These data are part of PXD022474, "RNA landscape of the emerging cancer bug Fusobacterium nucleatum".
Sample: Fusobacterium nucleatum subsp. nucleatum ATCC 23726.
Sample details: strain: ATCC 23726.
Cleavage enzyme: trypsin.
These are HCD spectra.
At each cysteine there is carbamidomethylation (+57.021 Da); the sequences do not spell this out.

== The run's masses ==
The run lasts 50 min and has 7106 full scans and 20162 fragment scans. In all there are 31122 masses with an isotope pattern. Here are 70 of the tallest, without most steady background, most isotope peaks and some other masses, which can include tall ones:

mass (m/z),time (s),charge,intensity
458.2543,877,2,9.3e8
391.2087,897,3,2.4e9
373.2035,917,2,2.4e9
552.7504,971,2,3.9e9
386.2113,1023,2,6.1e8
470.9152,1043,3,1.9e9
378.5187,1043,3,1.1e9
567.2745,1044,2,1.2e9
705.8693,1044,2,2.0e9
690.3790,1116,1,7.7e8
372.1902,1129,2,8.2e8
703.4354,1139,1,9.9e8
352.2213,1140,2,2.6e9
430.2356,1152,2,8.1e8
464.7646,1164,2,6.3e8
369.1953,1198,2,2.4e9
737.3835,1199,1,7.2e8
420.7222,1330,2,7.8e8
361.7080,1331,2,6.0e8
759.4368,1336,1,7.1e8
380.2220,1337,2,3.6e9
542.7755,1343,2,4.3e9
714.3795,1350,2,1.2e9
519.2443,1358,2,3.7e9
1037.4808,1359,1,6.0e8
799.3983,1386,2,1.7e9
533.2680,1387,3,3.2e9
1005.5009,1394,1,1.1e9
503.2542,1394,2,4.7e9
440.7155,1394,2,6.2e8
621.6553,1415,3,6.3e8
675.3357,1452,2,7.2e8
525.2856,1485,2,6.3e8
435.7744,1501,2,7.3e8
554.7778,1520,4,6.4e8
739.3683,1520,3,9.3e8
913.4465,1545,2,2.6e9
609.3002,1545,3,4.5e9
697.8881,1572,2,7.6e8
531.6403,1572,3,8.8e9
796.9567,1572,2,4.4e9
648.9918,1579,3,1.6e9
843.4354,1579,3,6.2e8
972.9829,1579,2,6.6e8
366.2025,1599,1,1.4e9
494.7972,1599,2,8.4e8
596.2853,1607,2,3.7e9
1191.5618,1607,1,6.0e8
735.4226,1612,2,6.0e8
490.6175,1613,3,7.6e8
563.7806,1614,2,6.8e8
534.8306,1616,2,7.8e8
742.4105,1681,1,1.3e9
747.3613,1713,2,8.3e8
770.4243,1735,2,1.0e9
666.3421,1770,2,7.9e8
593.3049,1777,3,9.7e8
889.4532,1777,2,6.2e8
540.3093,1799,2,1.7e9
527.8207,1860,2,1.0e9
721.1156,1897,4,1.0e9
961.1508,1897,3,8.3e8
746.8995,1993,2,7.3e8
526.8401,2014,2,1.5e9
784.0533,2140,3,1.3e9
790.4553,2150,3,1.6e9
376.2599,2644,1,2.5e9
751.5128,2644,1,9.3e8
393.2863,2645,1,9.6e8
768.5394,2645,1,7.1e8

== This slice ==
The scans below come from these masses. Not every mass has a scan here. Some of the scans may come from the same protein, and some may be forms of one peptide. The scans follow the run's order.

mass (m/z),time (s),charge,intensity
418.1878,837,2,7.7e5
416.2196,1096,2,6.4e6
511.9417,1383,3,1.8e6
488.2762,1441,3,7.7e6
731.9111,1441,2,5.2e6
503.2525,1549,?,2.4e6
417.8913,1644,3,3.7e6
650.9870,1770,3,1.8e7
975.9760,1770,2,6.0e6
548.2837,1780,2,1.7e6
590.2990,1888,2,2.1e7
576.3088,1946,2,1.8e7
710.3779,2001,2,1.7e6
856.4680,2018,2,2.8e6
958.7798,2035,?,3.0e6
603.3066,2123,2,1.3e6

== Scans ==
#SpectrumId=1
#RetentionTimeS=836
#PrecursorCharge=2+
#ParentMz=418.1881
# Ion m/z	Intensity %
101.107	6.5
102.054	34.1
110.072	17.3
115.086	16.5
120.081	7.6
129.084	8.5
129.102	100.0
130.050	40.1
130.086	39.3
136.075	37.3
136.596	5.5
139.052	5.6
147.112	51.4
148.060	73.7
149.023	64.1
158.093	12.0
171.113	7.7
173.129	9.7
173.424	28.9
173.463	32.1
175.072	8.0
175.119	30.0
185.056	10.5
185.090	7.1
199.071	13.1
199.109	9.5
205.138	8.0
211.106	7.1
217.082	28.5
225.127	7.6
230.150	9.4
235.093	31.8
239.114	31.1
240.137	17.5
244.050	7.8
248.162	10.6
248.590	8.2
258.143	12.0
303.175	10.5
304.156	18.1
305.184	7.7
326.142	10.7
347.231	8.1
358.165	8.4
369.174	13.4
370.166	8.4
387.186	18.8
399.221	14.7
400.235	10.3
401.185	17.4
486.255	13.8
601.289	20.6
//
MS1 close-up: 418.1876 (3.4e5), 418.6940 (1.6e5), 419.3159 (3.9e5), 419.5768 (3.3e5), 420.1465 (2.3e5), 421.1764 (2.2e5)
Annotation: 148.060 is y1+ | 235.093 is y2+ | 258.143 is b2+ | 387.186 is b3+ | 486.255 is b4+ | 601.289 is b5+ | 130.050 is y1-H2O+ | 217.082 is y2-H2O+ | 240.137 is b2-H2O+ | 369.174 is b3-H2O+ | 370.166 is b3-NH3+ | 101.107 is a1+ | 230.150 is a2+ | 102.054 is Imm-E
Suggested sequence: KEEVDSE
Reliability: almost certain
From: ATPase, AAA family (spoVK, D5RFJ7)

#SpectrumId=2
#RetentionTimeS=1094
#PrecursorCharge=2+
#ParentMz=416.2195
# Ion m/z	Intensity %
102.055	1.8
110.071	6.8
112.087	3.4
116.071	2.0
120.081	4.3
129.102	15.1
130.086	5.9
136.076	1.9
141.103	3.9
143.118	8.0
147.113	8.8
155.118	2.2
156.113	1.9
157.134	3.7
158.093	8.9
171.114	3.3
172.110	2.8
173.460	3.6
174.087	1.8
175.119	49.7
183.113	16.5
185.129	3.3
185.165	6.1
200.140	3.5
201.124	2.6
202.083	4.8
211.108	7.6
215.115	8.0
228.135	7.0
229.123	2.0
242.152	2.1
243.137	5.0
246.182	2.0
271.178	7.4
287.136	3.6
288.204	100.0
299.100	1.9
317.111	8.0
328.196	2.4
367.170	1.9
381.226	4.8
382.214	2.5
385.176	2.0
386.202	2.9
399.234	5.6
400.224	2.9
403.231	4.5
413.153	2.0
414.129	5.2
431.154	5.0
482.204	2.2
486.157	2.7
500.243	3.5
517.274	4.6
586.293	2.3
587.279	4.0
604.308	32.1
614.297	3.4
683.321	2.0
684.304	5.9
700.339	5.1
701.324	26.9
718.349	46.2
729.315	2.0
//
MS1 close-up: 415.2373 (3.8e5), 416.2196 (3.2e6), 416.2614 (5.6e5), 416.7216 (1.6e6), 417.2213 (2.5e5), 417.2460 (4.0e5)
Annotation: 175.119 is y1+ | 288.204 is y2+ | 403.231 is y3+ | 517.274 is y4+ | 604.308 is y5+ | 718.349 is y6+ | 228.135 is b2+ | 158.093 is y1-NH3+ | 271.178 is y2-NH3+ | 386.202 is y3-NH3+ | 500.243 is y4-NH3+ | 586.293 is y5-H2O+ | 587.279 is y5-NH3+ | 700.339 is y6-H2O+ | 701.324 is y6-NH3+ | 211.108 is b2-NH3+ | 200.140 is a2+ | 174.087 is internal NS-CO | 202.083 is internal NS | 299.100 is internal SND-H2O | 317.111 is internal SND | 431.154 is internal NSND | 112.087 is Imm-R-NH3
Suggested sequence: INSNDIR
Reliability: almost certain
From: ATPase, AAA family (spoVK, D5RFJ7)

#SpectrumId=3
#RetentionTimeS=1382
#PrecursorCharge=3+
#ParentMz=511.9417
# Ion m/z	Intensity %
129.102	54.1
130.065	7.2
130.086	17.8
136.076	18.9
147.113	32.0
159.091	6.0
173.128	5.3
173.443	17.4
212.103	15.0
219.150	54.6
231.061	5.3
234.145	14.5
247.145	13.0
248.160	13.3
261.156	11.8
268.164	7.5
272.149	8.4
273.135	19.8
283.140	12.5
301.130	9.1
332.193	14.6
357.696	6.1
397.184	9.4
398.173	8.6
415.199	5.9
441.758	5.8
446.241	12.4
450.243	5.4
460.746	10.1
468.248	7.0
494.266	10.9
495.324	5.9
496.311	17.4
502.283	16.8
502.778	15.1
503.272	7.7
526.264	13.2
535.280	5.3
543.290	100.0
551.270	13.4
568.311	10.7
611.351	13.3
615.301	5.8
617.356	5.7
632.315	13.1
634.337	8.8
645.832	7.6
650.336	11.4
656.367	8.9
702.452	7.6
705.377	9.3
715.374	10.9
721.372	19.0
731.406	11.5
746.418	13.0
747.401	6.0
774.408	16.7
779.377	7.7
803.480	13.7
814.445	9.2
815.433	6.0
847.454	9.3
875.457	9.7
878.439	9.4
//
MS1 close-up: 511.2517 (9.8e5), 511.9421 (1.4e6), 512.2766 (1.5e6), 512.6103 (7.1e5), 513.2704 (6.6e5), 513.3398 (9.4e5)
Annotation: 147.113 is y1+ | 261.156 is y2+ | 332.193 is y3+ | 446.241 is y4+ | 543.290 is y5+ | 272.149 is y5++ | 656.367 is y6+ | 247.145 is b2+ | 617.356 is b5+ | 731.406 is b6+ | 878.439 is b7+ | 129.102 is y1-H2O+ | 130.086 is y1-NH3+ | 526.264 is y5-NH3+ | 357.696 is b6-NH3++ | 814.445 is b7-CH4SO+ | 219.150 is a2+ | 283.140 is internal PNA | 397.184 is internal PNAN
Suggested sequence: VFKEINM[Oxidation]IPNANK
Reliability: almost certain
From: ATPase, AAA family (spoVK, D5RFJ7)

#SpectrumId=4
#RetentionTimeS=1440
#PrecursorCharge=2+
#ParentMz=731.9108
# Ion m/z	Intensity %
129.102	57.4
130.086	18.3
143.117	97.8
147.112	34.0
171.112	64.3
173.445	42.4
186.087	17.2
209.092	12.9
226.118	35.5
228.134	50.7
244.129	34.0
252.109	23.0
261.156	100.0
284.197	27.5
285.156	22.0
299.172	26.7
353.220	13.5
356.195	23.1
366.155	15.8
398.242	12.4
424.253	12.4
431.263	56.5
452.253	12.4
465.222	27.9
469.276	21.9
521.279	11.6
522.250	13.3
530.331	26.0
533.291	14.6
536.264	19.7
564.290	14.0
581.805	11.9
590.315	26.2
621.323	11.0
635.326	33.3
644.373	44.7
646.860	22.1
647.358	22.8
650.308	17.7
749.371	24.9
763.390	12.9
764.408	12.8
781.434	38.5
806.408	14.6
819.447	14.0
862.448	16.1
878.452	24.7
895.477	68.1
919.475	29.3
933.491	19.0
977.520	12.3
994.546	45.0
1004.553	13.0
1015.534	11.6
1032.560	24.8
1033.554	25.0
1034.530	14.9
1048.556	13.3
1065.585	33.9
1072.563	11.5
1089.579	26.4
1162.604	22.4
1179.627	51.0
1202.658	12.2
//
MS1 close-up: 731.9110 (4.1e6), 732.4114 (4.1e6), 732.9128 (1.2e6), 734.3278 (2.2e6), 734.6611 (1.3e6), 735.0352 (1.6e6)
Annotation: 147.112 is y1+ | 261.156 is y2+ | 431.263 is y4+ | 530.331 is y5+ | 644.373 is y6+ | 781.434 is y7+ | 895.477 is y8+ | 994.546 is y9+ | 1065.585 is y10+ | 533.291 is y10++ | 1179.627 is y11+ | 590.315 is y11++ | 646.860 is y12++ | 171.112 is b2+ | 284.197 is b3+ | 398.242 is b4+ | 469.276 is b5+ | 819.447 is b8+ | 933.491 is b9+ | 1032.560 is b10+ | 1089.579 is b11+ | 1202.658 is b12+ | 129.102 is y1-H2O+ | 130.086 is y1-NH3+ | 244.129 is y2-NH3+ | 764.408 is y7-NH3+ | 878.452 is y8-NH3+ | 977.520 is y9-NH3+ | 1048.556 is y10-NH3+ | 1162.604 is y11-NH3+ | 581.805 is y11-NH3++ | 452.253 is b5-NH3+ | 1015.534 is b10-NH3+ | 1072.563 is b11-NH3+ | 143.117 is a2+ | 186.087 is internal NA | 228.134 is internal IN | 252.109 is internal NH | 285.156 is internal NAV | 299.172 is internal INA | 366.155 is internal NHN | 465.222 is internal VNHN | 647.358 is y12++ isotope
Suggested sequence: GIINAVNHNVGINK
Reliability: almost certain
From: ATPase, AAA family (spoVK, D5RFJ7)

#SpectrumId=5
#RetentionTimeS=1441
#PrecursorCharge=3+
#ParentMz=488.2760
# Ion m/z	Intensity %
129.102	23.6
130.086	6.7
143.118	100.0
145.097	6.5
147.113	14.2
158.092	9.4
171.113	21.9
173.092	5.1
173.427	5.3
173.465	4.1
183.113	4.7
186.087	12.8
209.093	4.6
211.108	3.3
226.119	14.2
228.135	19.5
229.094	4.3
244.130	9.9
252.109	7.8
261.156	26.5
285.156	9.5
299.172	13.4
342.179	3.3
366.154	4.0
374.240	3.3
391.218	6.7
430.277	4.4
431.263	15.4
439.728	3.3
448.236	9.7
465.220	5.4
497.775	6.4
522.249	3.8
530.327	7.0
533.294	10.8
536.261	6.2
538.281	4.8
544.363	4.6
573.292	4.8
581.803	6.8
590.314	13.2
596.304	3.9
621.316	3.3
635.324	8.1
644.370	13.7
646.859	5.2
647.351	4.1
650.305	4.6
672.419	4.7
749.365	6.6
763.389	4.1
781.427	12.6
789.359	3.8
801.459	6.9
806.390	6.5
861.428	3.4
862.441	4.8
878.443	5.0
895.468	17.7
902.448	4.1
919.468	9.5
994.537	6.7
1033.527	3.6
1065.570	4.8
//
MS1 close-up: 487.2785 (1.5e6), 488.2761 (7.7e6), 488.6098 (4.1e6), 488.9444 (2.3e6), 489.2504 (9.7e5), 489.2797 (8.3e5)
Same neutral mass as scan 4, at another charge and at about the same time. Recurring here: that scan's y6+, y7+, y8+, y9+, y10+, y10++, y11++ and y12++.
Annotation: 147.113 is y1+ | 261.156 is y2+ | 374.240 is y3+ | 431.263 is y4+ | 530.327 is y5+ | 644.370 is y6+ | 781.427 is y7+ | 391.218 is y7++ | 895.468 is y8+ | 448.236 is y8++ | 994.537 is y9+ | 497.775 is y9++ | 1065.570 is y10+ | 533.294 is y10++ | 590.314 is y11++ | 646.859 is y12++ | 171.113 is b2+ | 129.102 is y1-H2O+ | 130.086 is y1-NH3+ | 244.130 is y2-NH3+ | 878.443 is y8-NH3+ | 439.728 is y8-NH3++ | 581.803 is y11-NH3++ | 143.118 is a2+ | 158.092 is internal NA-CO | 186.087 is internal NA | 228.135 is internal IN | 252.109 is internal NH | 285.156 is internal NAV | 299.172 is internal INA | 366.154 is internal NHN | 465.220 is internal VNHN
Suggested sequence: GIINAVNHNVGINK
Reliability: almost certain
From: ATPase, AAA family (spoVK, D5RFJ7)

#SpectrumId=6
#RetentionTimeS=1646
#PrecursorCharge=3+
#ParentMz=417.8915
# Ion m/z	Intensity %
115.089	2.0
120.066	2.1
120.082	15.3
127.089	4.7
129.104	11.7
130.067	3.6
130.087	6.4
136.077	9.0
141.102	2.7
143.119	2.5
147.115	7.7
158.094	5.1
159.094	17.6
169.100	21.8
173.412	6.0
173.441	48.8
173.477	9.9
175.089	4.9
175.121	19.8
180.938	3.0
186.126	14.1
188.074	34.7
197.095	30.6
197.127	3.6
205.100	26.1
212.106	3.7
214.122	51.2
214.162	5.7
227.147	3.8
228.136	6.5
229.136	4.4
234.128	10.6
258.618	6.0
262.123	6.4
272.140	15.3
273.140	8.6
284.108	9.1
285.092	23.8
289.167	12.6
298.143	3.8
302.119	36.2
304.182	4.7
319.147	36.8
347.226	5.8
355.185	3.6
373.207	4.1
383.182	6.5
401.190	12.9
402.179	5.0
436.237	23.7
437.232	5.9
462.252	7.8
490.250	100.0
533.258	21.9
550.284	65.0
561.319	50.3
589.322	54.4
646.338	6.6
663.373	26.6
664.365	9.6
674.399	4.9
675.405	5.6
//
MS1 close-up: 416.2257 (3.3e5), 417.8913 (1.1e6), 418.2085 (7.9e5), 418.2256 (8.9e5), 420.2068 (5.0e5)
Annotation: 175.121 is y1+ | 289.167 is y2+ | 436.237 is y3+ | 550.284 is y4+ | 663.373 is y5+ | 304.182 is b2+ | 490.250 is b4+ | 589.322 is b5+ | 158.094 is y1-NH3+ | 272.140 is y2-NH3+ | 533.258 is y4-NH3+ | 646.338 is y5-NH3+ | 373.207 is y6-NH3++ | 402.179 is b3-NH3+ | 462.252 is a4+ | 120.082 is Imm-F
Suggested sequence: RFDAVINFNR
Reliability: almost certain
From: ATPase, AAA family (spoVK, D5RFJ7)

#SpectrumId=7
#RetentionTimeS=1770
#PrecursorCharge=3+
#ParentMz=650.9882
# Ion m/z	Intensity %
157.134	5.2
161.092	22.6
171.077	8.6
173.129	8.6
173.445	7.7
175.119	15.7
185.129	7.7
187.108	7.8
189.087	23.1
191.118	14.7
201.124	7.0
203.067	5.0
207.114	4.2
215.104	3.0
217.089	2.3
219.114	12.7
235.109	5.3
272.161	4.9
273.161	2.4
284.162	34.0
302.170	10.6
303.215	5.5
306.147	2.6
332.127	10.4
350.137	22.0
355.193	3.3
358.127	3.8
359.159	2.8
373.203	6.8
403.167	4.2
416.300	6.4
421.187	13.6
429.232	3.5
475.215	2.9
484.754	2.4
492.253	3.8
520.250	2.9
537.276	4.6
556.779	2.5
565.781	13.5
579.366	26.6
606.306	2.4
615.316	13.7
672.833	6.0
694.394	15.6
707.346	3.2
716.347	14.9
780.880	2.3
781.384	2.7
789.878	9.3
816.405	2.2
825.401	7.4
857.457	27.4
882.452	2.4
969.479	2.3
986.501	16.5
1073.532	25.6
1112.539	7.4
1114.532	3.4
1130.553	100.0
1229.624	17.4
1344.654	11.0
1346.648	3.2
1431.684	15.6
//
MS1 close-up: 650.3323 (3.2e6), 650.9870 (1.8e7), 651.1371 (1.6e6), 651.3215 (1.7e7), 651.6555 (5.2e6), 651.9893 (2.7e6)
Annotation: 175.119 is y1+ | 303.215 is y2+ | 416.300 is y3+ | 579.366 is y4+ | 694.394 is y5+ | 857.457 is y6+ | 429.232 is y6++ | 986.501 is y7+ | 1073.532 is y8+ | 537.276 is y8++ | 1130.553 is y9+ | 565.781 is y9++ | 1229.624 is y10+ | 615.316 is y10++ | 1344.654 is y11+ | 672.833 is y11++ | 1431.684 is y12+ | 716.347 is y12++ | 789.878 is y13++ | 825.401 is y14++ | 189.087 is b2+ | 302.170 is b3+ | 969.479 is y7-NH3+ | 484.754 is y7-H2O++ | 1112.539 is y9-H2O+ | 556.779 is y9-H2O++ | 606.306 is y10-H2O++ | 707.346 is y12-H2O++ | 780.880 is y13-H2O++ | 171.077 is b2-H2O+ | 284.162 is b3-H2O+ | 161.092 is a2+ | 157.134 is internal LA-CO | 173.129 is internal SL-CO | 185.129 is internal LA | 187.108 is internal DV-CO | 191.118 is internal AF-CO | 201.124 is internal SL | 203.067 is internal SD | 207.114 is internal FS-CO | 215.104 is internal DV | 219.114 is internal AF | 235.109 is internal FS | 272.161 is internal SLA | 306.147 is internal AFS | 332.127 is internal FSD-H2O | 350.137 is internal FSD | 359.159 is internal SDVG | 781.384 is y13-H2O++ isotope
Suggested sequence: TSLAFSDVGSEYDYLKR
Reliability: almost certain
From: ATPase, AAA family (spoVK, D5RFJ7)

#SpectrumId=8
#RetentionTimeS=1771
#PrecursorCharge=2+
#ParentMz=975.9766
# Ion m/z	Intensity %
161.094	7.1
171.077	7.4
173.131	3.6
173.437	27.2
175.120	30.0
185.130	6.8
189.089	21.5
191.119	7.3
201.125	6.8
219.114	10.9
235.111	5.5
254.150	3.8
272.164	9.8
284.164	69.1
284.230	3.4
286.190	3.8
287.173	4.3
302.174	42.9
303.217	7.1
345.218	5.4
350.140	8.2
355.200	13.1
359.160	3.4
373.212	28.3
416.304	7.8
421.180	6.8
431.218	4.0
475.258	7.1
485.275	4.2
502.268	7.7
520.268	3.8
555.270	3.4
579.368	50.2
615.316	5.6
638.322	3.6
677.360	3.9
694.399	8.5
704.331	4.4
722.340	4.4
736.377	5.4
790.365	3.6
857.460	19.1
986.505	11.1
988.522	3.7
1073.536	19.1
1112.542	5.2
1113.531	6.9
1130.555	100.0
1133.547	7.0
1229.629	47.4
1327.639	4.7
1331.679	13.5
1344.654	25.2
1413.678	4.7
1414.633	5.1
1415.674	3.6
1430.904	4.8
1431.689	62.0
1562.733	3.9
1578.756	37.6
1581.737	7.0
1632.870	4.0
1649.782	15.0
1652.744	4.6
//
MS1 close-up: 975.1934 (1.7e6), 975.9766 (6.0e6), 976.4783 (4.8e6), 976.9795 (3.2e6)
Same neutral mass as scan 7, at another charge and at about the same time. Shared peaks include scan 7's y6+, y7+, y8+, y9+, y10+, y10++, y11+ and y12+.
Annotation: 175.120 is y1+ | 303.217 is y2+ | 416.304 is y3+ | 579.368 is y4+ | 694.399 is y5+ | 857.460 is y6+ | 986.505 is y7+ | 1073.536 is y8+ | 1130.555 is y9+ | 1229.629 is y10+ | 615.316 is y10++ | 1344.654 is y11+ | 1431.689 is y12+ | 1578.756 is y13+ | 1649.782 is y14+ | 189.089 is b2+ | 302.174 is b3+ | 373.212 is b4+ | 722.340 is b7+ | 286.190 is y2-NH3+ | 1112.542 is y9-H2O+ | 1113.531 is y9-NH3+ | 1327.639 is y11-NH3+ | 1413.678 is y12-H2O+ | 171.077 is b2-H2O+ | 284.164 is b3-H2O+ | 355.200 is b4-H2O+ | 502.268 is b5-H2O+ | 704.331 is b7-H2O+ | 161.094 is a2+ | 345.218 is a4+ | 173.131 is internal SL-CO | 185.130 is internal LA | 191.119 is internal AF-CO | 201.125 is internal SL | 219.114 is internal AF | 235.111 is internal FS | 272.164 is internal SLA | 350.140 is internal FSD | 359.160 is internal SDVG
Suggested sequence: TSLAFSDVGSEYDYLKR
Reliability: almost certain
From: ATPase, AAA family (spoVK, D5RFJ7)

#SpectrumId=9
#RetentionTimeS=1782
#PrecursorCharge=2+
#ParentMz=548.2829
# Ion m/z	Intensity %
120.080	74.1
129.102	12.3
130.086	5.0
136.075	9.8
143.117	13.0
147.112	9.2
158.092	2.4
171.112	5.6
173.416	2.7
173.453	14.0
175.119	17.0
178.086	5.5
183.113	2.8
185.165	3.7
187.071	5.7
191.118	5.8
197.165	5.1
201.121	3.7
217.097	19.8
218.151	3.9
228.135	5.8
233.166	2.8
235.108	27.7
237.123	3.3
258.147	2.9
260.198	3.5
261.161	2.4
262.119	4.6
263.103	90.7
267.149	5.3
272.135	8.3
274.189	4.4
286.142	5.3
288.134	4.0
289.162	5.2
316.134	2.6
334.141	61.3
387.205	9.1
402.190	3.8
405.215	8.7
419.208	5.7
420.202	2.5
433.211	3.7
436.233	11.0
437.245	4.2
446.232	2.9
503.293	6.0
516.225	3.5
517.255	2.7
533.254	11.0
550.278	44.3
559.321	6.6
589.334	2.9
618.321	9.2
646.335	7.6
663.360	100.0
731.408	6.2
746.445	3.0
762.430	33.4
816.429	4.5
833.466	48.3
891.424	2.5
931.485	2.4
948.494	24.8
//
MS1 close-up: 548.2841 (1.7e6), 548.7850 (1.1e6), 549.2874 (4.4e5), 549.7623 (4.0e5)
Against scan 6, this peptide measures about 156.10 Da lighter. Shared peaks include scan 6's y1+, y2+, y3+, y4+ and y5+. Shifted by that mass: that scan's b4+ to 334.141 (b3+ here), b5+ to 433.211 (b4+ here).
Annotation: 175.119 is y1+ | 289.162 is y2+ | 436.233 is y3+ | 550.278 is y4+ | 663.360 is y5+ | 762.430 is y6+ | 833.466 is y7+ | 948.494 is y8+ | 263.103 is b2+ | 334.141 is b3+ | 433.211 is b4+ | 158.092 is y1-NH3+ | 272.135 is y2-NH3+ | 419.208 is y3-NH3+ | 533.254 is y4-NH3+ | 646.335 is y5-NH3+ | 316.134 is b3-H2O+ | 235.108 is a2+ | 405.215 is a4+ | 143.117 is internal AV-CO | 171.112 is internal AV | 187.071 is internal DA | 228.135 is internal IN | 262.119 is internal NF | 286.142 is internal DAV | 120.080 is Imm-F
Suggested sequence: FDAVINFNR
Reliability: almost certain
From: ATPase, AAA family (spoVK, D5RFJ7)

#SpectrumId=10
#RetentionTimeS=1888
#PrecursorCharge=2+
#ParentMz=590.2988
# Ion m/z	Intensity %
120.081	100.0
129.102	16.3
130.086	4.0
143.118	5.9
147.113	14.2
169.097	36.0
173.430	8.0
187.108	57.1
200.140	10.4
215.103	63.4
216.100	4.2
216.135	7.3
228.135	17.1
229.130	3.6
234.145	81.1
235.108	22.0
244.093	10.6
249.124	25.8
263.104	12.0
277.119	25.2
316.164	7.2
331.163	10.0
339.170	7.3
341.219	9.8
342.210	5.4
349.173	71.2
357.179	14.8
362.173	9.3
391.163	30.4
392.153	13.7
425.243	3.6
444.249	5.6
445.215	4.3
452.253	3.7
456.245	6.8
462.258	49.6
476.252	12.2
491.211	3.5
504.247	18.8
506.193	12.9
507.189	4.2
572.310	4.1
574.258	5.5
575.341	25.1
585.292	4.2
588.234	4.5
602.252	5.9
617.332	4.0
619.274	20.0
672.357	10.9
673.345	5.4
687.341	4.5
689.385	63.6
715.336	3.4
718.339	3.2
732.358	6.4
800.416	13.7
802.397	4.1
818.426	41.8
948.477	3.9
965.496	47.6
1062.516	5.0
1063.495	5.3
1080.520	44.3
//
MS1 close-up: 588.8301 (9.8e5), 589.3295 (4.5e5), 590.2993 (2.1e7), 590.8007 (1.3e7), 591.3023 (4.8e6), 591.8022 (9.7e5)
Annotation: 147.113 is y1+ | 234.145 is y2+ | 349.173 is y3+ | 462.258 is y4+ | 575.341 is y5+ | 689.385 is y6+ | 818.426 is y7+ | 965.496 is y8+ | 1080.520 is y9+ | 215.103 is b2+ | 362.173 is b3+ | 491.211 is b4+ | 718.339 is b6+ | 129.102 is y1-H2O+ | 130.086 is y1-NH3+ | 216.135 is y2-H2O+ | 331.163 is y3-H2O+ | 444.249 is y4-H2O+ | 672.357 is y6-NH3+ | 800.416 is y7-H2O+ | 948.477 is y8-NH3+ | 1062.516 is y9-H2O+ | 1063.495 is y9-NH3+ | 588.234 is b5-NH3+ | 187.108 is a2+ | 200.140 is internal NL-CO | 216.100 is internal EN-CO | 228.135 is internal NL | 235.108 is internal DF-CO | 244.093 is internal EN | 249.124 is internal FE-CO | 263.104 is internal DF | 277.119 is internal FE | 339.170 is internal ENL-H2O | 341.219 is internal NLI | 357.179 is internal ENL | 391.163 is internal FEN | 456.245 is internal NLID | 504.247 is internal FENL | 506.193 is internal DFEN | 120.081 is Imm-F
Suggested sequence: VDFENLIDSK
Reliability: almost certain
From: ATPase, AAA family (spoVK, D5RFJ7)

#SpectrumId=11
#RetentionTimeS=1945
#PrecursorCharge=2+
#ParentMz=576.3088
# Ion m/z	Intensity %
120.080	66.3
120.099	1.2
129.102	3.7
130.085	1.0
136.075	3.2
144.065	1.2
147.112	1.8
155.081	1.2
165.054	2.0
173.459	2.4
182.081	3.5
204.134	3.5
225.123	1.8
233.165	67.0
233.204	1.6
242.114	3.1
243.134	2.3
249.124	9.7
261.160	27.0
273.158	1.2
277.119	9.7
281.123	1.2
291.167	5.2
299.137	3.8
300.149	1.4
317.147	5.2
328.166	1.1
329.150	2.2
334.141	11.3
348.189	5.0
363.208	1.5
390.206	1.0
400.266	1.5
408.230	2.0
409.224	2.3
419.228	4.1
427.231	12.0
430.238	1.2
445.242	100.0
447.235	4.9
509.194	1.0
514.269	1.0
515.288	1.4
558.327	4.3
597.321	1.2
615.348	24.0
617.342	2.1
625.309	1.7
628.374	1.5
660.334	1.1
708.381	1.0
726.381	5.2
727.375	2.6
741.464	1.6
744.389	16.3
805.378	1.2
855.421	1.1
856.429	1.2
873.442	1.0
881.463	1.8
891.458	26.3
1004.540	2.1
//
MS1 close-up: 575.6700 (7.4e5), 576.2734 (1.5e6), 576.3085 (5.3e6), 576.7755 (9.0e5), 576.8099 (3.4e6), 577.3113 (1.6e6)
Annotation: 147.112 is y1+ | 204.134 is y2+ | 291.167 is y3+ | 348.189 is y4+ | 445.242 is y5+ | 558.327 is y6+ | 615.348 is y7+ | 744.389 is y8+ | 891.458 is y9+ | 1004.540 is y10+ | 261.160 is b2+ | 408.230 is b3+ | 129.102 is y1-H2O+ | 130.085 is y1-NH3+ | 273.158 is y3-H2O+ | 427.231 is y5-H2O+ | 726.381 is y8-H2O+ | 873.442 is y9-H2O+ | 233.165 is a2+ | 155.081 is internal PG | 242.114 is internal PGS | 249.124 is internal FE-CO | 277.119 is internal FE | 299.137 is internal PGSG | 334.141 is internal FEG | 390.206 is internal LFE | 120.080 is Imm-F
Suggested sequence: FLFEGLPGSGK
Reliability: almost certain
From: ATPase, AAA family (spoVK, D5RFJ7)

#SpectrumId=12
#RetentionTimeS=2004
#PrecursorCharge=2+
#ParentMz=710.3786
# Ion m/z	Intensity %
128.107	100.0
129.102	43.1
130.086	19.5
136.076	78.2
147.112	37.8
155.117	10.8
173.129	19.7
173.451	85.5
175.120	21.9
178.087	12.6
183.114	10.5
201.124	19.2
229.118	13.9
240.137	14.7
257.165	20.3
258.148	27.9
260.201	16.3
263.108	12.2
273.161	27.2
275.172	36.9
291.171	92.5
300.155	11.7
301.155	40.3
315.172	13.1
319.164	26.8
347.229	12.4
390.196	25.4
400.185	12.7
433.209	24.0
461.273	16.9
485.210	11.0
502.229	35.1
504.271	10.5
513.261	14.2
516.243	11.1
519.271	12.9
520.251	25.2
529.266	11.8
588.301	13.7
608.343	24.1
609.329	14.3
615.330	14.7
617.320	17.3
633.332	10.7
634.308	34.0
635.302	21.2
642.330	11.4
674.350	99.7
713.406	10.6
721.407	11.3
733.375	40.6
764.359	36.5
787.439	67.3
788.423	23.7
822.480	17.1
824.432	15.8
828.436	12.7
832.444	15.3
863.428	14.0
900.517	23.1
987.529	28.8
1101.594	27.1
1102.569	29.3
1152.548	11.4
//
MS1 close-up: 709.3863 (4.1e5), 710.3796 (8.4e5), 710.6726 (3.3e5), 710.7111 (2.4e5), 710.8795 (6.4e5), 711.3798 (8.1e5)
Annotation: 147.112 is y1+ | 275.172 is y2+ | 390.196 is y3+ | 617.320 is y5+ | 674.350 is y6+ | 787.439 is y7+ | 900.517 is y8+ | 987.529 is y9+ | 1101.594 is y10+ | 319.164 is b2+ | 433.209 is b3+ | 633.332 is b5+ | 129.102 is y1-H2O+ | 130.086 is y1-NH3+ | 258.148 is y2-NH3+ | 301.155 is b2-H2O+ | 502.229 is b4-H2O+ | 128.107 is a1+ | 291.171 is a2+ | 173.129 is internal SL-CO | 183.114 is internal SL-H2O | 201.124 is internal SL | 229.118 is internal LD | 400.185 is internal GNLD | 136.076 is Imm-Y
Suggested sequence: [Acetyl]-LYNSLIGNLDQK
Reliability: highly likely
From: ATPase, AAA family (spoVK, D5RFJ7)

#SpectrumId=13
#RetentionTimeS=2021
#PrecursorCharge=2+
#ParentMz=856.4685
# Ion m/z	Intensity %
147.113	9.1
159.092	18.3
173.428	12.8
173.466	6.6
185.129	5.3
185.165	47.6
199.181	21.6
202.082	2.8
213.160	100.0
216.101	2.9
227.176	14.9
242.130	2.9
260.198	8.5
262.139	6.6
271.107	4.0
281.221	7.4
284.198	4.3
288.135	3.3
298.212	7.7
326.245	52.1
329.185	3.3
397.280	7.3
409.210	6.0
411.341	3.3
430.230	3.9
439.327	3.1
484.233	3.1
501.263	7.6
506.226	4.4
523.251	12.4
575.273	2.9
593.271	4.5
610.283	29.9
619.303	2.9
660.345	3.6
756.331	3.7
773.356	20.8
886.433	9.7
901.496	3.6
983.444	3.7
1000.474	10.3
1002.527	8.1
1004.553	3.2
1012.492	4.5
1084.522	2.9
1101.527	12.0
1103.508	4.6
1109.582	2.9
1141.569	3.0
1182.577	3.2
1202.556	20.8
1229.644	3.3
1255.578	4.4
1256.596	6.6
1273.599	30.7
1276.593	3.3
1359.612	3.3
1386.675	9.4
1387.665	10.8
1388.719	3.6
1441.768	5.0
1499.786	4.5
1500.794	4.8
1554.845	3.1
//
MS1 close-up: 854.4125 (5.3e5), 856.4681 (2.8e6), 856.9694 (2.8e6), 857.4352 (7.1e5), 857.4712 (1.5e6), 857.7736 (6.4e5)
Annotation: 147.113 is y1+ | 262.139 is y2+ | 409.210 is y3+ | 523.251 is y4+ | 610.283 is y5+ | 773.356 is y6+ | 886.433 is y7+ | 1000.474 is y8+ | 1101.527 is y9+ | 1202.556 is y10+ | 1273.599 is y11+ | 1386.675 is y12+ | 1499.786 is y13+ | 213.160 is b2+ | 326.245 is b3+ | 439.327 is b4+ | 506.226 is y4-NH3+ | 756.331 is y6-NH3+ | 983.444 is y8-NH3+ | 593.271 is y10-NH3++ | 1255.578 is y11-H2O+ | 1256.596 is y11-NH3+ | 185.165 is a2+ | 185.129 is internal IA | 199.181 is internal LI-CO | 202.082 is internal SN | 227.176 is internal LI | 298.212 is internal LIA | 329.185 is internal TNL | 397.280 is internal VLIA | 430.230 is internal TTNL | 1500.794 is y13+ isotope
Suggested sequence: IVLIATTNLYSNFDK
Reliability: almost certain
From: ATPase, AAA family (spoVK, D5RFJ7)

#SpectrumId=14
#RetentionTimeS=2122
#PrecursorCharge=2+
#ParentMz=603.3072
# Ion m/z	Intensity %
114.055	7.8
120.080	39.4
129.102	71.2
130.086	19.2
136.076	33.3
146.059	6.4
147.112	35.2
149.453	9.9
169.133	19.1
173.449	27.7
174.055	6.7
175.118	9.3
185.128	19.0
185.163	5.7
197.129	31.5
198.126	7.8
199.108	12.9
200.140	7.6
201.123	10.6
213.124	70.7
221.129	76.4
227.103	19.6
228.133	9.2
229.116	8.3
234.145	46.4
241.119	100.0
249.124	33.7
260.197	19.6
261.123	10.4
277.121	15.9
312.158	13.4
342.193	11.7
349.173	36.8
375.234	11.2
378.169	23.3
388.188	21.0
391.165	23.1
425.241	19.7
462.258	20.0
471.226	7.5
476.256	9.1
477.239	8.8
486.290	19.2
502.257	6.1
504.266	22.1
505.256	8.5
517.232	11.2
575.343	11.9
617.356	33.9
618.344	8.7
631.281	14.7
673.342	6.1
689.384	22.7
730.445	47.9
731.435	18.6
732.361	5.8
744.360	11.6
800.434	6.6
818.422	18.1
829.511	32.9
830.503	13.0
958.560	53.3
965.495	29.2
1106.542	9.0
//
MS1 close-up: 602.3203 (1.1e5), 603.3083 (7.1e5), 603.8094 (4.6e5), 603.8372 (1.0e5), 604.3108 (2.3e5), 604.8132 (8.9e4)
Against scan 10, this peptide measures about 26.02 Da heavier. The peaks in common include that scan's y1+, y2+, y3+, y4+, y5+, y6+, y7+ and y8+. Shifted by that mass: that scan's b2+ to 241.119, b3+ to 388.188, b4+ to 517.232, b6+ to 744.360.
Annotation: 147.112 is y1+ | 234.145 is y2+ | 349.173 is y3+ | 462.258 is y4+ | 575.343 is y5+ | 689.384 is y6+ | 818.422 is y7+ | 965.495 is y8+ | 241.119 is b2+ | 388.188 is b3+ | 517.232 is b4+ | 631.281 is b5+ | 744.360 is b6+ | 129.102 is y1-H2O+ | 130.086 is y1-NH3+ | 213.124 is a2+ | 391.165 is internal FEN | 120.080 is Imm-F
Suggested sequence: [Delta:H(2)C(2)]-VDFENLIDSK
Reliability: highly likely
From: ATPase, AAA family (spoVK, D5RFJ7)

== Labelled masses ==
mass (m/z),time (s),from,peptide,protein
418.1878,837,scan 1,KEEVDSE,spoVK
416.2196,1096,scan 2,INSNDIR,spoVK
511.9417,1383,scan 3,VFKEINM[Oxidation]IPNANK,spoVK
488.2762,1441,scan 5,GIINAVNHNVGINK,spoVK
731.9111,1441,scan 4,GIINAVNHNVGINK,spoVK
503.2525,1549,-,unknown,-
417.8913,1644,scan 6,RFDAVINFNR,spoVK
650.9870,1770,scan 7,TSLAFSDVGSEYDYLKR,spoVK
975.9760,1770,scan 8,TSLAFSDVGSEYDYLKR,spoVK
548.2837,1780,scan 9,FDAVINFNR,spoVK
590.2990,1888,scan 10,VDFENLIDSK,spoVK
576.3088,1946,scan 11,FLFEGLPGSGK,spoVK
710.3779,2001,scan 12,[Acetyl]-LYNSLIGNLDQK,spoVK
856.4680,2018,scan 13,IVLIATTNLYSNFDK,spoVK
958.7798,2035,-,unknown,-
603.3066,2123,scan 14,[Delta:H(2)C(2)]-VDFENLIDSK,spoVK

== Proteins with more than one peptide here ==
- Scans 1, 2, 3, 4, 5, 6, 7, 8, 9, 10, 11, 12, 13 and 14: 11 peptides of ATPase, AAA family (spoVK, D5RFJ7). These scans cover residues 122-146, 164-173, 184-196, 212-218, 241-255, 260-269, 322-350 and 382-388 of its 388 residues.